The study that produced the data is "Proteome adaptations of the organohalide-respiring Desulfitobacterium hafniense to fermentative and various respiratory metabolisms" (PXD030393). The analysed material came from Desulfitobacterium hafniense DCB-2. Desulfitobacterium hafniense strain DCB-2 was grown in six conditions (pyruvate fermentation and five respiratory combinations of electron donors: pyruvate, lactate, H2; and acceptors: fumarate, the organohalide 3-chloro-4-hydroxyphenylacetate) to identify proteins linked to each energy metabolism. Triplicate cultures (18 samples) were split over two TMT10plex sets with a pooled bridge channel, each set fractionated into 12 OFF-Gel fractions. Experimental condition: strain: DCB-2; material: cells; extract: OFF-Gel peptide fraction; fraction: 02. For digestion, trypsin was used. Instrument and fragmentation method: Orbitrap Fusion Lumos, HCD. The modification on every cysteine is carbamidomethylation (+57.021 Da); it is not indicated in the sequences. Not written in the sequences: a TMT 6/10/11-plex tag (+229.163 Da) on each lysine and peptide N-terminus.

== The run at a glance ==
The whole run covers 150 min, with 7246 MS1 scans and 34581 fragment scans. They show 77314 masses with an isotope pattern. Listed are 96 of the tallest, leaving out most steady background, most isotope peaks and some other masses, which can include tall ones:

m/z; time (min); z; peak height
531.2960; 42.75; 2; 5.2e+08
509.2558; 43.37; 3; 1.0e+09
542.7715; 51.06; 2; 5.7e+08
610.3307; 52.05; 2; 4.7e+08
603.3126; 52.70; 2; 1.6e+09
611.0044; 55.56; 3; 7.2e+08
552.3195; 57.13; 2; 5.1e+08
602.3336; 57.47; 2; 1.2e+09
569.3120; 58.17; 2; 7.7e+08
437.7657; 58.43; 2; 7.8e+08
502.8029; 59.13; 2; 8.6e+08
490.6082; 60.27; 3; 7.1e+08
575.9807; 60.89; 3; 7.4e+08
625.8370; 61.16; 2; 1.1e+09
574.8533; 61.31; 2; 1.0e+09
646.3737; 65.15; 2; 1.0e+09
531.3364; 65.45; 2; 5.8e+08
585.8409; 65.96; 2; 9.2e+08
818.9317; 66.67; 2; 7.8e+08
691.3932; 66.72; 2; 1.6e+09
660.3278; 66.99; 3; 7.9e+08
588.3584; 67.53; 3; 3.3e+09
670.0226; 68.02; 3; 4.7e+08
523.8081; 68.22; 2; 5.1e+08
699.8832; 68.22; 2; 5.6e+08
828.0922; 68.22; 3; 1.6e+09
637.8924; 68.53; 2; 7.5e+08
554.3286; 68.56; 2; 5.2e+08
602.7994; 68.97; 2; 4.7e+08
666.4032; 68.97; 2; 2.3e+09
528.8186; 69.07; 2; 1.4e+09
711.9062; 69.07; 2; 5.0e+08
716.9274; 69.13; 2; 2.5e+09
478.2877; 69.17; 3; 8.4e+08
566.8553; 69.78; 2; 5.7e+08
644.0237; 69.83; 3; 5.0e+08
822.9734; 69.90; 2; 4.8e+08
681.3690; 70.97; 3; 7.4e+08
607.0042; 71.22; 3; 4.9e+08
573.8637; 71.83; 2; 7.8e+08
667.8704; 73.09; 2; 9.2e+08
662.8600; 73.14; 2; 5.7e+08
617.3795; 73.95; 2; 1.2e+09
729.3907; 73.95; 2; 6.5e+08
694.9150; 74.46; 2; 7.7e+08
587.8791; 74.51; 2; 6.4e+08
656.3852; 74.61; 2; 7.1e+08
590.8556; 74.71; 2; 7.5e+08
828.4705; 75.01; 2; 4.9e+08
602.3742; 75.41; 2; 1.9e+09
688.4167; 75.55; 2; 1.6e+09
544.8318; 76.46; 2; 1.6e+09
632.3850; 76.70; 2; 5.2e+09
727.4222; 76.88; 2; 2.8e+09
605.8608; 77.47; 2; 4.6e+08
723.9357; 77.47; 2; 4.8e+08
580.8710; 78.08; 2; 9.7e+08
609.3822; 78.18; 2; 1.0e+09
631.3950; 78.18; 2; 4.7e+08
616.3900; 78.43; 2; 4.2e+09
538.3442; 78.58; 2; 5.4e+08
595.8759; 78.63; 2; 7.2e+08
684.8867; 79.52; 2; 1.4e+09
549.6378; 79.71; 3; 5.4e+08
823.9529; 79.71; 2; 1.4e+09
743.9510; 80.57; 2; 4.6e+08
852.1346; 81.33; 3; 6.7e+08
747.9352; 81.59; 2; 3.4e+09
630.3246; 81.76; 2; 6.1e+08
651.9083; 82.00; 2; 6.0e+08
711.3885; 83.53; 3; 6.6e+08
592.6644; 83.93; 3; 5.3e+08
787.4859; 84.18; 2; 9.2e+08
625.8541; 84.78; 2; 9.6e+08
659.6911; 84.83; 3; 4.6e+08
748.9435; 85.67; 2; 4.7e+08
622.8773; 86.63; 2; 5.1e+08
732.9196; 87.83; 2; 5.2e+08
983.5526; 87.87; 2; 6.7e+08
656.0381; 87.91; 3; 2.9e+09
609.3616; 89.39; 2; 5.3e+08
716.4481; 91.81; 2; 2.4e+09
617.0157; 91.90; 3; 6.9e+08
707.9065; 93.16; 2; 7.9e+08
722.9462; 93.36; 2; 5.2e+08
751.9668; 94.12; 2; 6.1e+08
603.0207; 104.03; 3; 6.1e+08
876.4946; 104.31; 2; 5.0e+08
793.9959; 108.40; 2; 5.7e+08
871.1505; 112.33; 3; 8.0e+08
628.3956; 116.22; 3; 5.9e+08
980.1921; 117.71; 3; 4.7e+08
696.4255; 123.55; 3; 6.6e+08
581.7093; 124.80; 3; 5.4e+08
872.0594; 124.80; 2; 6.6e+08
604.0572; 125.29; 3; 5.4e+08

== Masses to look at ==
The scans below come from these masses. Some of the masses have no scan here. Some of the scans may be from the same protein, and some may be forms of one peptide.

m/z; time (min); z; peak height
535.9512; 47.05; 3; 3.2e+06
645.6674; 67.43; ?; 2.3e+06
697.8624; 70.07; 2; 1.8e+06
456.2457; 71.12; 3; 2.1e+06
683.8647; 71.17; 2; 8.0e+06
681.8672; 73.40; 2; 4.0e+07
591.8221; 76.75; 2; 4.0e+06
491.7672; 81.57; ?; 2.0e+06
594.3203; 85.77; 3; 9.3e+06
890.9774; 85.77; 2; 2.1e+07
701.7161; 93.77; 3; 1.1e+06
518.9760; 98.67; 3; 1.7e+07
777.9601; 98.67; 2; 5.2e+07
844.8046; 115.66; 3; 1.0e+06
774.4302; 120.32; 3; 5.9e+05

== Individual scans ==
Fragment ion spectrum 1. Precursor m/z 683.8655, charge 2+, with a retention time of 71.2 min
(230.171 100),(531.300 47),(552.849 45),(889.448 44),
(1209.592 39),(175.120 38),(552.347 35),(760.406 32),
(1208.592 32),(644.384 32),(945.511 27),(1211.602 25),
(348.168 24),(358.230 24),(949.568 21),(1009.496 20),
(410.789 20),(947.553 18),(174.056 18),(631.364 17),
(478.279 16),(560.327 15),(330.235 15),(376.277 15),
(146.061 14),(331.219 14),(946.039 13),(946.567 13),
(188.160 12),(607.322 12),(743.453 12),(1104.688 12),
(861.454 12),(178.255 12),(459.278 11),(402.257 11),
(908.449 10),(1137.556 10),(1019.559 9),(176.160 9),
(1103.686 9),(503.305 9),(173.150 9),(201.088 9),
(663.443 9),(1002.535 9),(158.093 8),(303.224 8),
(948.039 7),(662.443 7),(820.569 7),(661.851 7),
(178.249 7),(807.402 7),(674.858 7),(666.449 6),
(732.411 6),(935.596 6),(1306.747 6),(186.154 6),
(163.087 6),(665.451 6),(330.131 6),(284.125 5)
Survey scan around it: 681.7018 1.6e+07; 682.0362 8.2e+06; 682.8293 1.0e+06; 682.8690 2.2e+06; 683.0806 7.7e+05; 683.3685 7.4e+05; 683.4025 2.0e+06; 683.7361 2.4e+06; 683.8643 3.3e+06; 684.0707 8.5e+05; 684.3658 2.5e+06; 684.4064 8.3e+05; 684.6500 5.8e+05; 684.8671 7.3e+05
Candidate peptides:
1. QTTAEEIW[Trp->Kynurenin]R - 90%
Source protein: cysteine synthase (Dhaf_1149, B8G0Z3)
Peak identities: 158.093 (y1-NH3), 175.120 (y1), 230.171 (cleaved tag), 330.131 (AEE internal), 330.235 (a1), 348.168 (y2-NH3), 358.230 (b1), 459.278 (b2), 478.279 (y3), 560.327 (b3), 607.322 (y4), 631.364 (b4), 674.858 (p-H2O²⁺), 732.411 (a5), 760.406 (b5), 807.402 (y6), 861.454 (a6), 889.448 (b6), 908.449 (y7), 1002.535 (b7), 1009.496 (y8)

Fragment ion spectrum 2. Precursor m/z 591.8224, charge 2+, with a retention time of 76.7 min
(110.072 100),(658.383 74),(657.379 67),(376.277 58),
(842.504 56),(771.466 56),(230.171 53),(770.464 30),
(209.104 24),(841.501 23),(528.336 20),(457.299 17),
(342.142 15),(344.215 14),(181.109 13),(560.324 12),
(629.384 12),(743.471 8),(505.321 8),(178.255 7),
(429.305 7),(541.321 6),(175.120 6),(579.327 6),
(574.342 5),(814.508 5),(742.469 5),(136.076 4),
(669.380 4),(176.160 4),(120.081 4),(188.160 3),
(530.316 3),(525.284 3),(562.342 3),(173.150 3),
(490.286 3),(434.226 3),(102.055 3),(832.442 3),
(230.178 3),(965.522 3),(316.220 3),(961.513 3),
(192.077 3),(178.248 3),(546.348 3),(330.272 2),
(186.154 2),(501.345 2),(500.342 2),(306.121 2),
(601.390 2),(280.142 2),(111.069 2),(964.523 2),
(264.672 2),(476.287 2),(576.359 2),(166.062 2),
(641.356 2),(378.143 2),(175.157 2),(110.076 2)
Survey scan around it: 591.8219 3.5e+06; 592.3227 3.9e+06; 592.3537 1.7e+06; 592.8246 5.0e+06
Candidate peptides:
1. NLAELAHAD - 98%
Source protein: 2-succinylbenzoate--CoA ligase (menE, B8FTZ1)
Peak identities: 102.055 (imm(E)), 110.072 (imm(H)), 230.171 (cleaved tag), 280.142 (AHA internal), 316.220 (a1), 342.142 (y3), 344.215 (b1), 429.305 (a2), 457.299 (b2), 500.342 (a3), 528.336 (b3), 629.384 (a4), 657.379 (b4), 742.469 (a5), 770.464 (b5), 841.501 (b6)

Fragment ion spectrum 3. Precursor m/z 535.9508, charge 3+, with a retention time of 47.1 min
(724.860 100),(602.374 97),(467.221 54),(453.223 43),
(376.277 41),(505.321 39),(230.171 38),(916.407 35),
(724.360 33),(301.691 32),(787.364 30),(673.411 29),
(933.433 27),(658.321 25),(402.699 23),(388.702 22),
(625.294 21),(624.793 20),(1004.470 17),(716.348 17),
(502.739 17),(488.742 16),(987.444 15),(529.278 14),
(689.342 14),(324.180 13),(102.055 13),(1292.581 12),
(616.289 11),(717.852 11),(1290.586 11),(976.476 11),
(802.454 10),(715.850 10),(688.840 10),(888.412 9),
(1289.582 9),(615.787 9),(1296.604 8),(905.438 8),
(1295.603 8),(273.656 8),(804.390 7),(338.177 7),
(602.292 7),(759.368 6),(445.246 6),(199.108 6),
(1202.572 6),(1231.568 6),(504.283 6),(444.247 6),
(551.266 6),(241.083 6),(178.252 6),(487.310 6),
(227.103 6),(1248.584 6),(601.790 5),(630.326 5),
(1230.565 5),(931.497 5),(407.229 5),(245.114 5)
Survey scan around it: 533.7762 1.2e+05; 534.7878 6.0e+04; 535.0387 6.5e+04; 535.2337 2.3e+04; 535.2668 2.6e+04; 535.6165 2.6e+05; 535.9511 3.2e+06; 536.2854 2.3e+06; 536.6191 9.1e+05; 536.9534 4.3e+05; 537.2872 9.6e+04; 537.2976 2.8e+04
Candidate peptides:
1. CREEEAPEK - 99%
Source protein: 2-succinylbenzoate--CoA ligase (menE, B8FTZ1)
Peak identities: 102.055 (imm(E)), 199.108 (PE-CO internal), 227.103 (PE internal), 230.171 (cleaved tag), 273.656 (b2²⁺), 301.691 (y3²⁺), 338.177 (b3²⁺), 376.277 (y1), 402.699 (b4²⁺), 467.221 (b5²⁺), 487.310 (y2-H2O), 502.739 (b6²⁺), 505.321 (y2), 529.278 (b2-NH3), 551.266 (b7²⁺), 602.374 (y3), 615.787 (b8²⁺), 616.289 (b8²⁺ M+1), 658.321 (b3-NH3), 673.411 (y4), 787.364 (b4-NH3), 802.454 (y5), 804.390 (b4), 905.438 (a5), 916.407 (b5-NH3), 931.497 (y6), 933.433 (b5), 976.476 (a6), 987.444 (b6-NH3), 1004.470 (b6), 1202.572 (a8), 1230.565 (b8), 1231.568 (b8 M+1)

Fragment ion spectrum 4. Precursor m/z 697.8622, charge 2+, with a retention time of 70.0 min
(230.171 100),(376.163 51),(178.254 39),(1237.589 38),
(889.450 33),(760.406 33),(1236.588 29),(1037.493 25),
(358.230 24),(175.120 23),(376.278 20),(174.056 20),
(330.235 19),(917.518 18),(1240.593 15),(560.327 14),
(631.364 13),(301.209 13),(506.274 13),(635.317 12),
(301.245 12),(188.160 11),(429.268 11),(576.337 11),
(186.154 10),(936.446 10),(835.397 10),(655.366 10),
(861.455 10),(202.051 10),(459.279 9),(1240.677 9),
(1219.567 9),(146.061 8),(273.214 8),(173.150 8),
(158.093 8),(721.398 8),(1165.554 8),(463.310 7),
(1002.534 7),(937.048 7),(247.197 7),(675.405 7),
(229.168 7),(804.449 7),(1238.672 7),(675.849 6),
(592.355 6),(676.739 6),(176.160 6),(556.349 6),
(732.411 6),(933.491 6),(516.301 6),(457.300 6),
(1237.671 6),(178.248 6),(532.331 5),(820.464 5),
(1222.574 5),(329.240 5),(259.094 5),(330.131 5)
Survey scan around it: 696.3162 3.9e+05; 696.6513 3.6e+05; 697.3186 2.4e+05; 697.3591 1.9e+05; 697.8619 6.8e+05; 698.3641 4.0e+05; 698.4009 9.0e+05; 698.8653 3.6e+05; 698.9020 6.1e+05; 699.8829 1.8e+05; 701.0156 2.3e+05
Compared with scan 1, this peptide measures about 27.99 Da heavier. Shared peaks include that scan's b1, b2, b3, b4, b5, b6, b7 and y1. Moved by the same mass: that scan's y3 to 506.274, y4 to 635.317, y6 to 835.397, y7 to 936.446, y8 to 1037.493.
Candidate peptides:
1. QTTAEEIW[Dioxidation]R - 90%
Source protein: cysteine synthase (Dhaf_1149, B8G0Z3)
Peak identities: 158.093 (y1-NH3), 175.120 (y1), 230.171 (cleaved tag), 330.131 (AEE internal), 330.235 (a1), 358.230 (b1), 376.163 (y2-NH3), 459.279 (b2), 506.274 (y3), 532.331 (a3), 560.327 (b3), 631.364 (b4), 635.317 (y4), 732.411 (a5), 760.406 (b5), 835.397 (y6), 861.455 (a6), 889.450 (b6), 936.446 (y7), 1002.534 (b7), 1037.493 (y8)

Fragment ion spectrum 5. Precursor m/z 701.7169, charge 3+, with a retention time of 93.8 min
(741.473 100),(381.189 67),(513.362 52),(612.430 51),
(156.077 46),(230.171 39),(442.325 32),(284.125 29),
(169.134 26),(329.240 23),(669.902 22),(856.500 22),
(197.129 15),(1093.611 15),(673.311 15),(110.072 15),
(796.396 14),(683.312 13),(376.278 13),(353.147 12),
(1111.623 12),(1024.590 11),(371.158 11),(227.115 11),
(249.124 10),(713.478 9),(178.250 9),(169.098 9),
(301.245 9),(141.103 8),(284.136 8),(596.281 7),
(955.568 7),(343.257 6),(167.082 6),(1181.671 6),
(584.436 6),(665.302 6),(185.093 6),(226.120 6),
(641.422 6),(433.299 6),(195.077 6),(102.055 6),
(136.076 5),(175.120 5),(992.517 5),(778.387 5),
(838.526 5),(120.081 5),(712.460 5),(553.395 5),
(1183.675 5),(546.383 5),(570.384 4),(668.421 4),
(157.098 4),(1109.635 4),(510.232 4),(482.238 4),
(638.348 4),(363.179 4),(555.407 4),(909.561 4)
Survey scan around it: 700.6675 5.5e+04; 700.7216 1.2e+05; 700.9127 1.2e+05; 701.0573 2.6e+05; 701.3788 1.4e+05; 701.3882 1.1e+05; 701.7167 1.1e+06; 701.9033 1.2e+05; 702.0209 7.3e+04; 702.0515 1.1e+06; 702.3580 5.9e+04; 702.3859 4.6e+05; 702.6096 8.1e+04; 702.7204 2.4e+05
Candidate peptides:
1. VIAVEPADSPVLSGGTPGAH - 99%
Source protein: cysteine synthase (Dhaf_1149, B8G0Z3)
Peak identities: 102.055 (imm(E)), 110.072 (imm(H)), 141.103 (PA-CO internal), 156.077 (y1), 157.098 (SP-CO internal), 167.082 (SP-H2O internal), 169.098 (PA internal), 169.134 (PV-CO internal), 185.093 (SP internal), 197.129 (PV internal), 226.120 (PGA internal), 227.115 (y2), 230.171 (cleaved tag), 284.125 (PAD internal), 284.136 (y3), 301.245 (a1), 329.240 (b1), 363.179 (y4-H2O), 371.158 (PADS internal), 381.189 (y4), 442.325 (b2), 482.238 (y5), 513.362 (b3), 584.436 (a4), 596.281 (y7), 612.430 (b4), 665.302 (y8-H2O), 683.312 (y8), 713.478 (a5), 741.473 (b5), 778.387 (y9-H2O), 796.396 (y9), 838.526 (b6), 909.561 (b7), 992.517 (y11), 1024.590 (b8), 1093.611 (b9-H2O), 1111.623 (b9)

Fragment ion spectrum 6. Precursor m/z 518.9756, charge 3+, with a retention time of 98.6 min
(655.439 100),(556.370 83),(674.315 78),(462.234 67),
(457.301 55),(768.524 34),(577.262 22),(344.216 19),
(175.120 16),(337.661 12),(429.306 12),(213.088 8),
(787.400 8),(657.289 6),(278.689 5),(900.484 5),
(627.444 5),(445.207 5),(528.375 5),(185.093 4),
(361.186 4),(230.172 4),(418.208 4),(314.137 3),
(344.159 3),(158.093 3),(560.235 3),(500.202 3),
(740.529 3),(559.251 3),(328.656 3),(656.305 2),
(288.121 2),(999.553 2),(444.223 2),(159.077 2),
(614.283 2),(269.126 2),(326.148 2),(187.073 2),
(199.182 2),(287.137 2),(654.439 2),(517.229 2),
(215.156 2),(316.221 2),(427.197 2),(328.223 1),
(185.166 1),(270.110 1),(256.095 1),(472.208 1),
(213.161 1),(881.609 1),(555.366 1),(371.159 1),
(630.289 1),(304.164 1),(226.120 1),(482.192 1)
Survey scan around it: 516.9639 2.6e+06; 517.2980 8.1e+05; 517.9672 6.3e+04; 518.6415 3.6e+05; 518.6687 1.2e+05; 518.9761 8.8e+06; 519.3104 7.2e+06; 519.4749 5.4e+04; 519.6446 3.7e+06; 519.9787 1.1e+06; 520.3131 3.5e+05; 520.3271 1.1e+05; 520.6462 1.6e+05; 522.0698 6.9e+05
Candidate peptides:
1. NIVVLLPDTGER - 99%
Source protein: cysteine synthase (Dhaf_1149, B8G0Z3)
Peak identities: 158.093 (y1-NH3), 159.077 (TG internal), 175.120 (y1), 185.093 (PD-CO internal), 185.166 (IV-CO internal), 187.073 (GE internal), 213.088 (PD internal), 213.161 (IV internal), 230.172 (cleaved tag), 270.110 (TGE-H2O internal), 287.137 (y2-NH3), 288.121 (TGE internal), 304.164 (y2), 314.137 (PDT internal), 316.221 (a1), 328.656 (y6-H2O²⁺), 337.661 (y6²⁺), 344.159 (y3-NH3), 344.216 (b1), 361.186 (y3), 371.159 (PDTG internal), 429.306 (a2), 444.223 (y4-H2O), 445.207 (y4-NH3), 457.301 (b2), 462.234 (y4), 500.202 (PDTGE internal), 528.375 (a3), 556.370 (b3), 559.251 (y5-H2O), 560.235 (y5-NH3), 577.262 (y5), 627.444 (a4), 655.439 (b4), 656.305 (y6-H2O), 657.289 (y6-NH3), 674.315 (y6), 740.529 (a5), 768.524 (b5), 787.400 (y7), 881.609 (b6), 900.484 (y8), 999.553 (y9)

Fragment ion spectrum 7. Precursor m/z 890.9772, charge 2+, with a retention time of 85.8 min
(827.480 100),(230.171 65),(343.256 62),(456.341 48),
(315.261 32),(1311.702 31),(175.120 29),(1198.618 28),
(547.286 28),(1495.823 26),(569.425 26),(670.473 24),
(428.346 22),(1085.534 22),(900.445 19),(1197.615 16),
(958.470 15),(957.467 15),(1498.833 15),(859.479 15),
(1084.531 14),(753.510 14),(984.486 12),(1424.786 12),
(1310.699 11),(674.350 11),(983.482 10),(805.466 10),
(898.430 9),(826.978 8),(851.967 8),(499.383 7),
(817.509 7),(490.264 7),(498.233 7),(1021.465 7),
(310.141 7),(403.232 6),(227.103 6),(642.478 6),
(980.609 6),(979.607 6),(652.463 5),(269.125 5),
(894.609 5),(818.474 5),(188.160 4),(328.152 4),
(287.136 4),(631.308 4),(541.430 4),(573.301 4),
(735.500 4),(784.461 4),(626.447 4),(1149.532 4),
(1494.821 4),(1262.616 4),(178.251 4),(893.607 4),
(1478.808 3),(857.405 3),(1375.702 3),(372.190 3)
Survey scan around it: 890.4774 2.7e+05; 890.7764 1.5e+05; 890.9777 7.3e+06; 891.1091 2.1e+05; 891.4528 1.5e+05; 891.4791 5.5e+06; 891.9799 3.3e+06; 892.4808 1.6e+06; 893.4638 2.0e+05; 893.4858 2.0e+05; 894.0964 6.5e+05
Candidate peptides:
1. LILTM[Oxidation]PETM[Oxidation]SVER - 99%
Source protein: cysteine synthase (Dhaf_1149, B8G0Z3)
Peak identities: 175.120 (y1), 230.171 (cleaved tag), 287.136 (y2-NH3), 310.141 (PET-H2O internal), 315.261 (a1), 328.152 (PET internal), 343.256 (b1), 403.232 (y3), 428.346 (a2), 456.341 (b2), 490.264 (y4), 541.430 (a3), 569.425 (b3), 573.301 (y5-CH4SO), 642.478 (a4), 652.463 (b4-H2O), 670.473 (b4), 674.350 (y6-CH4SO), 753.510 (b5-CH4SO), 817.509 (b5), 900.445 (y8-CH4SO), 979.607 (b7-CH4SO), 980.609 (b7-CH4SO M+1)

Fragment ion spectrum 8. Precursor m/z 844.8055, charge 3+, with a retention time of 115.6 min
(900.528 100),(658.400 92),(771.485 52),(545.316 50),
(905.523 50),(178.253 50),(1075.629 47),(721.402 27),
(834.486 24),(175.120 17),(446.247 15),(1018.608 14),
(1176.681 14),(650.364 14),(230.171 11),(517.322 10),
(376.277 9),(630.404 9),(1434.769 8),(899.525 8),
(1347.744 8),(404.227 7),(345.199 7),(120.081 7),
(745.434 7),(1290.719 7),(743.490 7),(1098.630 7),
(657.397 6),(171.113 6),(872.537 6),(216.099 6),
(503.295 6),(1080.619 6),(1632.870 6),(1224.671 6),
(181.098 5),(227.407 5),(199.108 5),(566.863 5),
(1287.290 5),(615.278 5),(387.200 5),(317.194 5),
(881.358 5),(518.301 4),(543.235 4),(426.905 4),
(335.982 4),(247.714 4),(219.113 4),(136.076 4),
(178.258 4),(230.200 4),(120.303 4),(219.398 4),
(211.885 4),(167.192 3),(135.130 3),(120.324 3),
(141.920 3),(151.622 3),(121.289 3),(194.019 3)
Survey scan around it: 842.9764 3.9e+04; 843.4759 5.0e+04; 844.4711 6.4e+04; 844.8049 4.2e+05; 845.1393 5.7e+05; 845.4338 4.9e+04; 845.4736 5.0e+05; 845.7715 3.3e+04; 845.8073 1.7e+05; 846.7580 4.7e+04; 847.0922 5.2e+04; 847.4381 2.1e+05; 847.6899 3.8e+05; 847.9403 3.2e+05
Candidate peptides:
1. DTVIIEPTSGNTGIALAFVSAAR - 99%
Source protein: cysteine synthase (Dhaf_1149, B8G0Z3)
Peak identities: 120.081 (imm(F)), 171.113 (GI internal), 175.120 (y1), 181.098 (PT-H2O internal), 199.108 (PT internal), 216.099 (NT internal), 219.113 (AF internal), 230.171 (cleaved tag), 317.194 (y3), 345.199 (b1), 387.200 (y4-NH3), 404.227 (y4), 446.247 (b2), 503.295 (y5), 517.322 (a3), 545.316 (b3), 630.404 (a4), 650.364 (y6), 658.400 (b4), 721.402 (y7), 743.490 (a5), 771.485 (b5), 834.486 (y8), 872.537 (a6), 900.528 (b6), 905.523 (y9), 1018.608 (y10), 1075.629 (y11), 1080.619 (b8-H2O), 1098.630 (b8), 1176.681 (y12), 1224.671 (b10-H2O), 1290.719 (y13), 1347.744 (y14), 1434.769 (y15), 1632.870 (y17)

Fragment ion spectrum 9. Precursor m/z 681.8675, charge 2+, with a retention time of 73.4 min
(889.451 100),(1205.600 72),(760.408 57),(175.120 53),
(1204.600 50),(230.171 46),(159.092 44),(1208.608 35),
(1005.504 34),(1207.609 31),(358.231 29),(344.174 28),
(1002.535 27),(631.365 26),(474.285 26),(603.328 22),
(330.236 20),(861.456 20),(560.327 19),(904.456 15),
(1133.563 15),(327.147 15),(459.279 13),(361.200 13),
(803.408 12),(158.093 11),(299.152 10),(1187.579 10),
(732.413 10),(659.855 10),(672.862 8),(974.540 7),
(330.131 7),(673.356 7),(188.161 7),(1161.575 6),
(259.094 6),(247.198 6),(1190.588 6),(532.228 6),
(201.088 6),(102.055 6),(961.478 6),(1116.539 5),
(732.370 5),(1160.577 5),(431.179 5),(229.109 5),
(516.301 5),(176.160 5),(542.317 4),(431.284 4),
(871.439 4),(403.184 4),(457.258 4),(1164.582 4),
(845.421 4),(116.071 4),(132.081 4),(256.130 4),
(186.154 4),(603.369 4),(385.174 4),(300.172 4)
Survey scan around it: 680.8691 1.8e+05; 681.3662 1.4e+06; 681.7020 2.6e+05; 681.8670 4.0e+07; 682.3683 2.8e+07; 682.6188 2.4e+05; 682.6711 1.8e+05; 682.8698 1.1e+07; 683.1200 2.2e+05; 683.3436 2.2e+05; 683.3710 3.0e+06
Relative to scan 1, the neutral mass is about 4.00 Da lighter. Shared peaks include scan 1's b1, b2, b3, b4, b5, b6, b7 and y1. Moved by the same mass: scan 1's y3 to 474.285, y4 to 603.328, y6 to 803.408, y7 to 904.456, y8 to 1005.504.
Candidate peptides:
1. QTTAEEIWR - 99%
Source protein: cysteine synthase (Dhaf_1149, B8G0Z3)
Peak identities: 102.055 (imm(E)), 158.093 (y1-NH3), 159.092 (imm(W)), 175.120 (y1), 201.088 (AE internal), 230.171 (cleaved tag), 259.094 (EE internal), 300.172 (IW internal), 330.131 (AEE internal), 330.236 (a1), 344.174 (y2-NH3), 358.231 (b1), 361.200 (y2), 403.184 (TTAE internal), 431.179 (TAEE internal), 431.284 (a2), 457.258 (y3-NH3), 459.279 (b2), 474.285 (y3), 542.317 (b3-H2O), 560.327 (b3), 603.328 (y4), 603.369 (a4), 631.365 (b4), 672.862 (p-H2O²⁺), 673.356 (p-NH3²⁺), 732.370 (y5), 732.413 (a5), 760.408 (b5), 803.408 (y6), 861.456 (a6), 871.439 (b6-H2O), 889.451 (b6), 904.456 (y7), 974.540 (a7), 1002.535 (b7), 1005.504 (y8)

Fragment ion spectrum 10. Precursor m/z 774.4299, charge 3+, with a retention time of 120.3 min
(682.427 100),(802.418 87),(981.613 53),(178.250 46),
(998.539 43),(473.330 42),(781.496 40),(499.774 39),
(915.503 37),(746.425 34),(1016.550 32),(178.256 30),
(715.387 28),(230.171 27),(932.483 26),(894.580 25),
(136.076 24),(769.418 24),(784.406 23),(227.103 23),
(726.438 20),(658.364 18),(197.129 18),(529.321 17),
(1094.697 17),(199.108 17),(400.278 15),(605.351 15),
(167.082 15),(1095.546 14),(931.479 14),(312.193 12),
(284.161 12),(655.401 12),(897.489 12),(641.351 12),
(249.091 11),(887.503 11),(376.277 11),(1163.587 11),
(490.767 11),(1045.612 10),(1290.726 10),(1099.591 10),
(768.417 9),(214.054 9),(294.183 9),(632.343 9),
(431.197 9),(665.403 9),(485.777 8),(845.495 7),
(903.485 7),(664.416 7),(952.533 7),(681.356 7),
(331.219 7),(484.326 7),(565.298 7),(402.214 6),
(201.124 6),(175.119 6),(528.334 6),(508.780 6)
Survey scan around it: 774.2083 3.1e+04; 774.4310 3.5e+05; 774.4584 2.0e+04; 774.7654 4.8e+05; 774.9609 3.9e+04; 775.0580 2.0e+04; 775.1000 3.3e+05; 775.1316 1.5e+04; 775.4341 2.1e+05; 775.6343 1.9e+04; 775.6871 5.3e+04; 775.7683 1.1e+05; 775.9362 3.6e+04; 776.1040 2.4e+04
Candidate peptides:
1. GIEEGSLTM[Oxidation]LSLVPTLLM[Oxidation]R - 99%
Source protein: 2-succinylbenzoate--CoA ligase (menE, B8FTZ1)
Peak identities: 175.119 (y1), 230.171 (cleaved tag), 294.183 (PTL-H2O internal), 312.193 (PTL internal), 400.278 (b2), 484.326 (y4-CH4SO), 529.321 (b3), 632.343 (y5-NH3), 658.364 (b4), 682.427 (y6-CH4SO), 715.387 (b5), 746.425 (y6), 781.496 (y7-CH4SO), 784.406 (b6-H2O), 802.418 (b6), 845.495 (y7), 887.503 (a7), 894.580 (y8-CH4SO), 897.489 (b7-H2O), 915.503 (b7), 981.613 (y9-CH4SO), 998.539 (b8-H2O), 1016.550 (b8), 1045.612 (y9), 1094.697 (y10-CH4SO), 1099.591 (b9-CH4SO), 1163.587 (b9)

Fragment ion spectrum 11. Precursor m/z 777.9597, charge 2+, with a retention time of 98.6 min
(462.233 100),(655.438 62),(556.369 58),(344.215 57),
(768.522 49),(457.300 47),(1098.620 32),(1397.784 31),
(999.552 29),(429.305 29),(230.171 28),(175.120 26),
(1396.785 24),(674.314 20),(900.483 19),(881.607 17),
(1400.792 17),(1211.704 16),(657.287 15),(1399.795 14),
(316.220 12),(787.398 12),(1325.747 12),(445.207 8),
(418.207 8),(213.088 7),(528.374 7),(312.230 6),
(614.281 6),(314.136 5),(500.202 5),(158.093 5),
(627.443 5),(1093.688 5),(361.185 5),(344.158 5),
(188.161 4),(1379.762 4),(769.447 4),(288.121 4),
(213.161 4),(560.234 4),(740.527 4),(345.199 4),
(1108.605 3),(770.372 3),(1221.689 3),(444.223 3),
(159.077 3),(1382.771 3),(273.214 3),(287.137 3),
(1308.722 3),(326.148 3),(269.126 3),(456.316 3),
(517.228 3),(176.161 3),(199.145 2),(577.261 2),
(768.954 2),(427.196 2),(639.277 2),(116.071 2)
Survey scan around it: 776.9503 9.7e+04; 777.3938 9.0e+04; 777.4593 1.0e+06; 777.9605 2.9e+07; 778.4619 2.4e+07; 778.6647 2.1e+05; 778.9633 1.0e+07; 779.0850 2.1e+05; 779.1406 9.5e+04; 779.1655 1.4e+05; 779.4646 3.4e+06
The same neutral mass as scan 6, at another charge and at about the same time. Shared peaks include scan 6's y1, y3, y4, y5, y6, y7, y8 and y9.
Candidate peptides:
1. NIVVLLPDTGER - 99%
Source protein: cysteine synthase (Dhaf_1149, B8G0Z3)
Peak identities: 158.093 (y1-NH3), 159.077 (TG internal), 175.120 (y1), 199.145 (VV internal), 213.088 (PD internal), 213.161 (IV internal), 230.171 (cleaved tag), 287.137 (y2-NH3), 288.121 (TGE internal), 312.230 (IVV internal), 314.136 (PDT internal), 316.220 (a1), 344.158 (y3-NH3), 344.215 (b1), 361.185 (y3), 429.305 (a2), 444.223 (y4-H2O), 445.207 (y4-NH3), 457.300 (b2), 462.233 (y4), 500.202 (PDTGE internal), 528.374 (a3), 556.369 (b3), 560.234 (y5-NH3), 577.261 (y5), 627.443 (a4), 655.438 (b4), 657.287 (y6-NH3), 674.314 (y6), 740.527 (a5), 768.522 (b5), 768.954 (p-H2O²⁺), 769.447 (p-NH3²⁺), 770.372 (y7-NH3), 787.398 (y7), 881.607 (b6), 900.483 (y8), 999.552 (y9), 1093.688 (b8), 1098.620 (y10), 1211.704 (y11)

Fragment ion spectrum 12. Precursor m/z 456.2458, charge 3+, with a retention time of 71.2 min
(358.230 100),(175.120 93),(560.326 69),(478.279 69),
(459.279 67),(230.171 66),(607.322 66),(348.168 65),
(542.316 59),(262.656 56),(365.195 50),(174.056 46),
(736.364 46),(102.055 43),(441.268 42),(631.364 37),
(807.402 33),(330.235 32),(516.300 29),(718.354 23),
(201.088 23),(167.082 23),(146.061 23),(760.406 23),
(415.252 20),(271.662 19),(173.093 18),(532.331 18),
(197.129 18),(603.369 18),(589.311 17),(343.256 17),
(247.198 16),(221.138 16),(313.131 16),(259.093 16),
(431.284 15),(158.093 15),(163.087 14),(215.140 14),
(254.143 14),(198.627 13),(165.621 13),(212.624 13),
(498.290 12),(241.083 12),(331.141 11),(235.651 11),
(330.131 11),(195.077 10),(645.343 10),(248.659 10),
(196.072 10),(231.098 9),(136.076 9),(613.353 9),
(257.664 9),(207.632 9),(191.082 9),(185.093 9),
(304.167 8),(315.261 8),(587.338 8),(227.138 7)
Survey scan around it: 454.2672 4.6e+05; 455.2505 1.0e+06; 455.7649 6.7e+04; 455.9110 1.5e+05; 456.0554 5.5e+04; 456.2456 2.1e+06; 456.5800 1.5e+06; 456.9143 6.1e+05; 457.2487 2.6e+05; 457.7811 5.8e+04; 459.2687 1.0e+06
The same neutral mass as scan 1, in a different charge state and at about the same time. Recurring here: scan 1's b2, b3, b4, b5, y1, y3, y4 and y6.
Candidate peptides:
1. QTTAEEIW[Trp->Kynurenin]R - 90%
Source protein: cysteine synthase (Dhaf_1149, B8G0Z3)
Peak identities: 102.055 (imm(E)), 158.093 (y1-NH3), 173.093 (TA internal), 175.120 (y1), 201.088 (AE internal), 230.171 (cleaved tag), 231.098 (EE-CO internal), 241.083 (EE-H2O internal), 259.093 (EE internal), 304.167 (y4²⁺), 330.131 (AEE internal), 330.235 (a1), 348.168 (y2-NH3), 358.230 (b1), 365.195 (y2), 431.284 (a2), 441.268 (b2-H2O), 459.279 (b2), 478.279 (y3), 532.331 (a3), 542.316 (b3-H2O), 560.326 (b3), 589.311 (y4-H2O), 603.369 (a4), 607.322 (y4), 613.353 (b4-H2O), 631.364 (b4), 718.354 (y5-H2O), 736.364 (y5), 760.406 (b5), 807.402 (y6)

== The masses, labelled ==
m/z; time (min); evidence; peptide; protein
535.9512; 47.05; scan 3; CREEEAPEK; menE
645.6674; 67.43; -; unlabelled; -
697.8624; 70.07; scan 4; QTTAEEIW[Dioxidation]R; cysteine synthase (B8G0Z3)
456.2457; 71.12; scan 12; QTTAEEIW[Trp->Kynurenin]R; cysteine synthase (B8G0Z3)
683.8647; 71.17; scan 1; QTTAEEIW[Trp->Kynurenin]R; cysteine synthase (B8G0Z3)
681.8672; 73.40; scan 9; QTTAEEIWR; cysteine synthase (B8G0Z3)
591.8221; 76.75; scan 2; NLAELAHAD; menE
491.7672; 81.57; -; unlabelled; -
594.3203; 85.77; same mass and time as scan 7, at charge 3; LILTM[Oxidation]PETM[Oxidation]SVER; cysteine synthase (B8G0Z3)
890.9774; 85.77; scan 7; LILTM[Oxidation]PETM[Oxidation]SVER; cysteine synthase (B8G0Z3)
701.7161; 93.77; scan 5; VIAVEPADSPVLSGGTPGAH; cysteine synthase (B8G0Z3)
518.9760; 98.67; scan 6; NIVVLLPDTGER; cysteine synthase (B8G0Z3)
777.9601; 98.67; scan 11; NIVVLLPDTGER; cysteine synthase (B8G0Z3)
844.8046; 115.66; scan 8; DTVIIEPTSGNTGIALAFVSAAR; cysteine synthase (B8G0Z3)
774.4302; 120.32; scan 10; GIEEGSLTM[Oxidation]LSLVPTLLM[Oxidation]R; menE

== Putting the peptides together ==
- Scans 1, 4, 5, 6, 7, 8, 9, 11 and 12: 5 peptides of cysteine synthase (Dhaf_1149, B8G0Z3). These scans cover residues 67-89, 93-105, 159-167, 202-221 and 290-301 of its 311 residues.
- Scans 2, 3 and 10: 3 peptides of 2-succinylbenzoate--CoA ligase (menE, B8FTZ1). These scans cover residues 120-128, 210-228 and 445-453 of its 453 residues.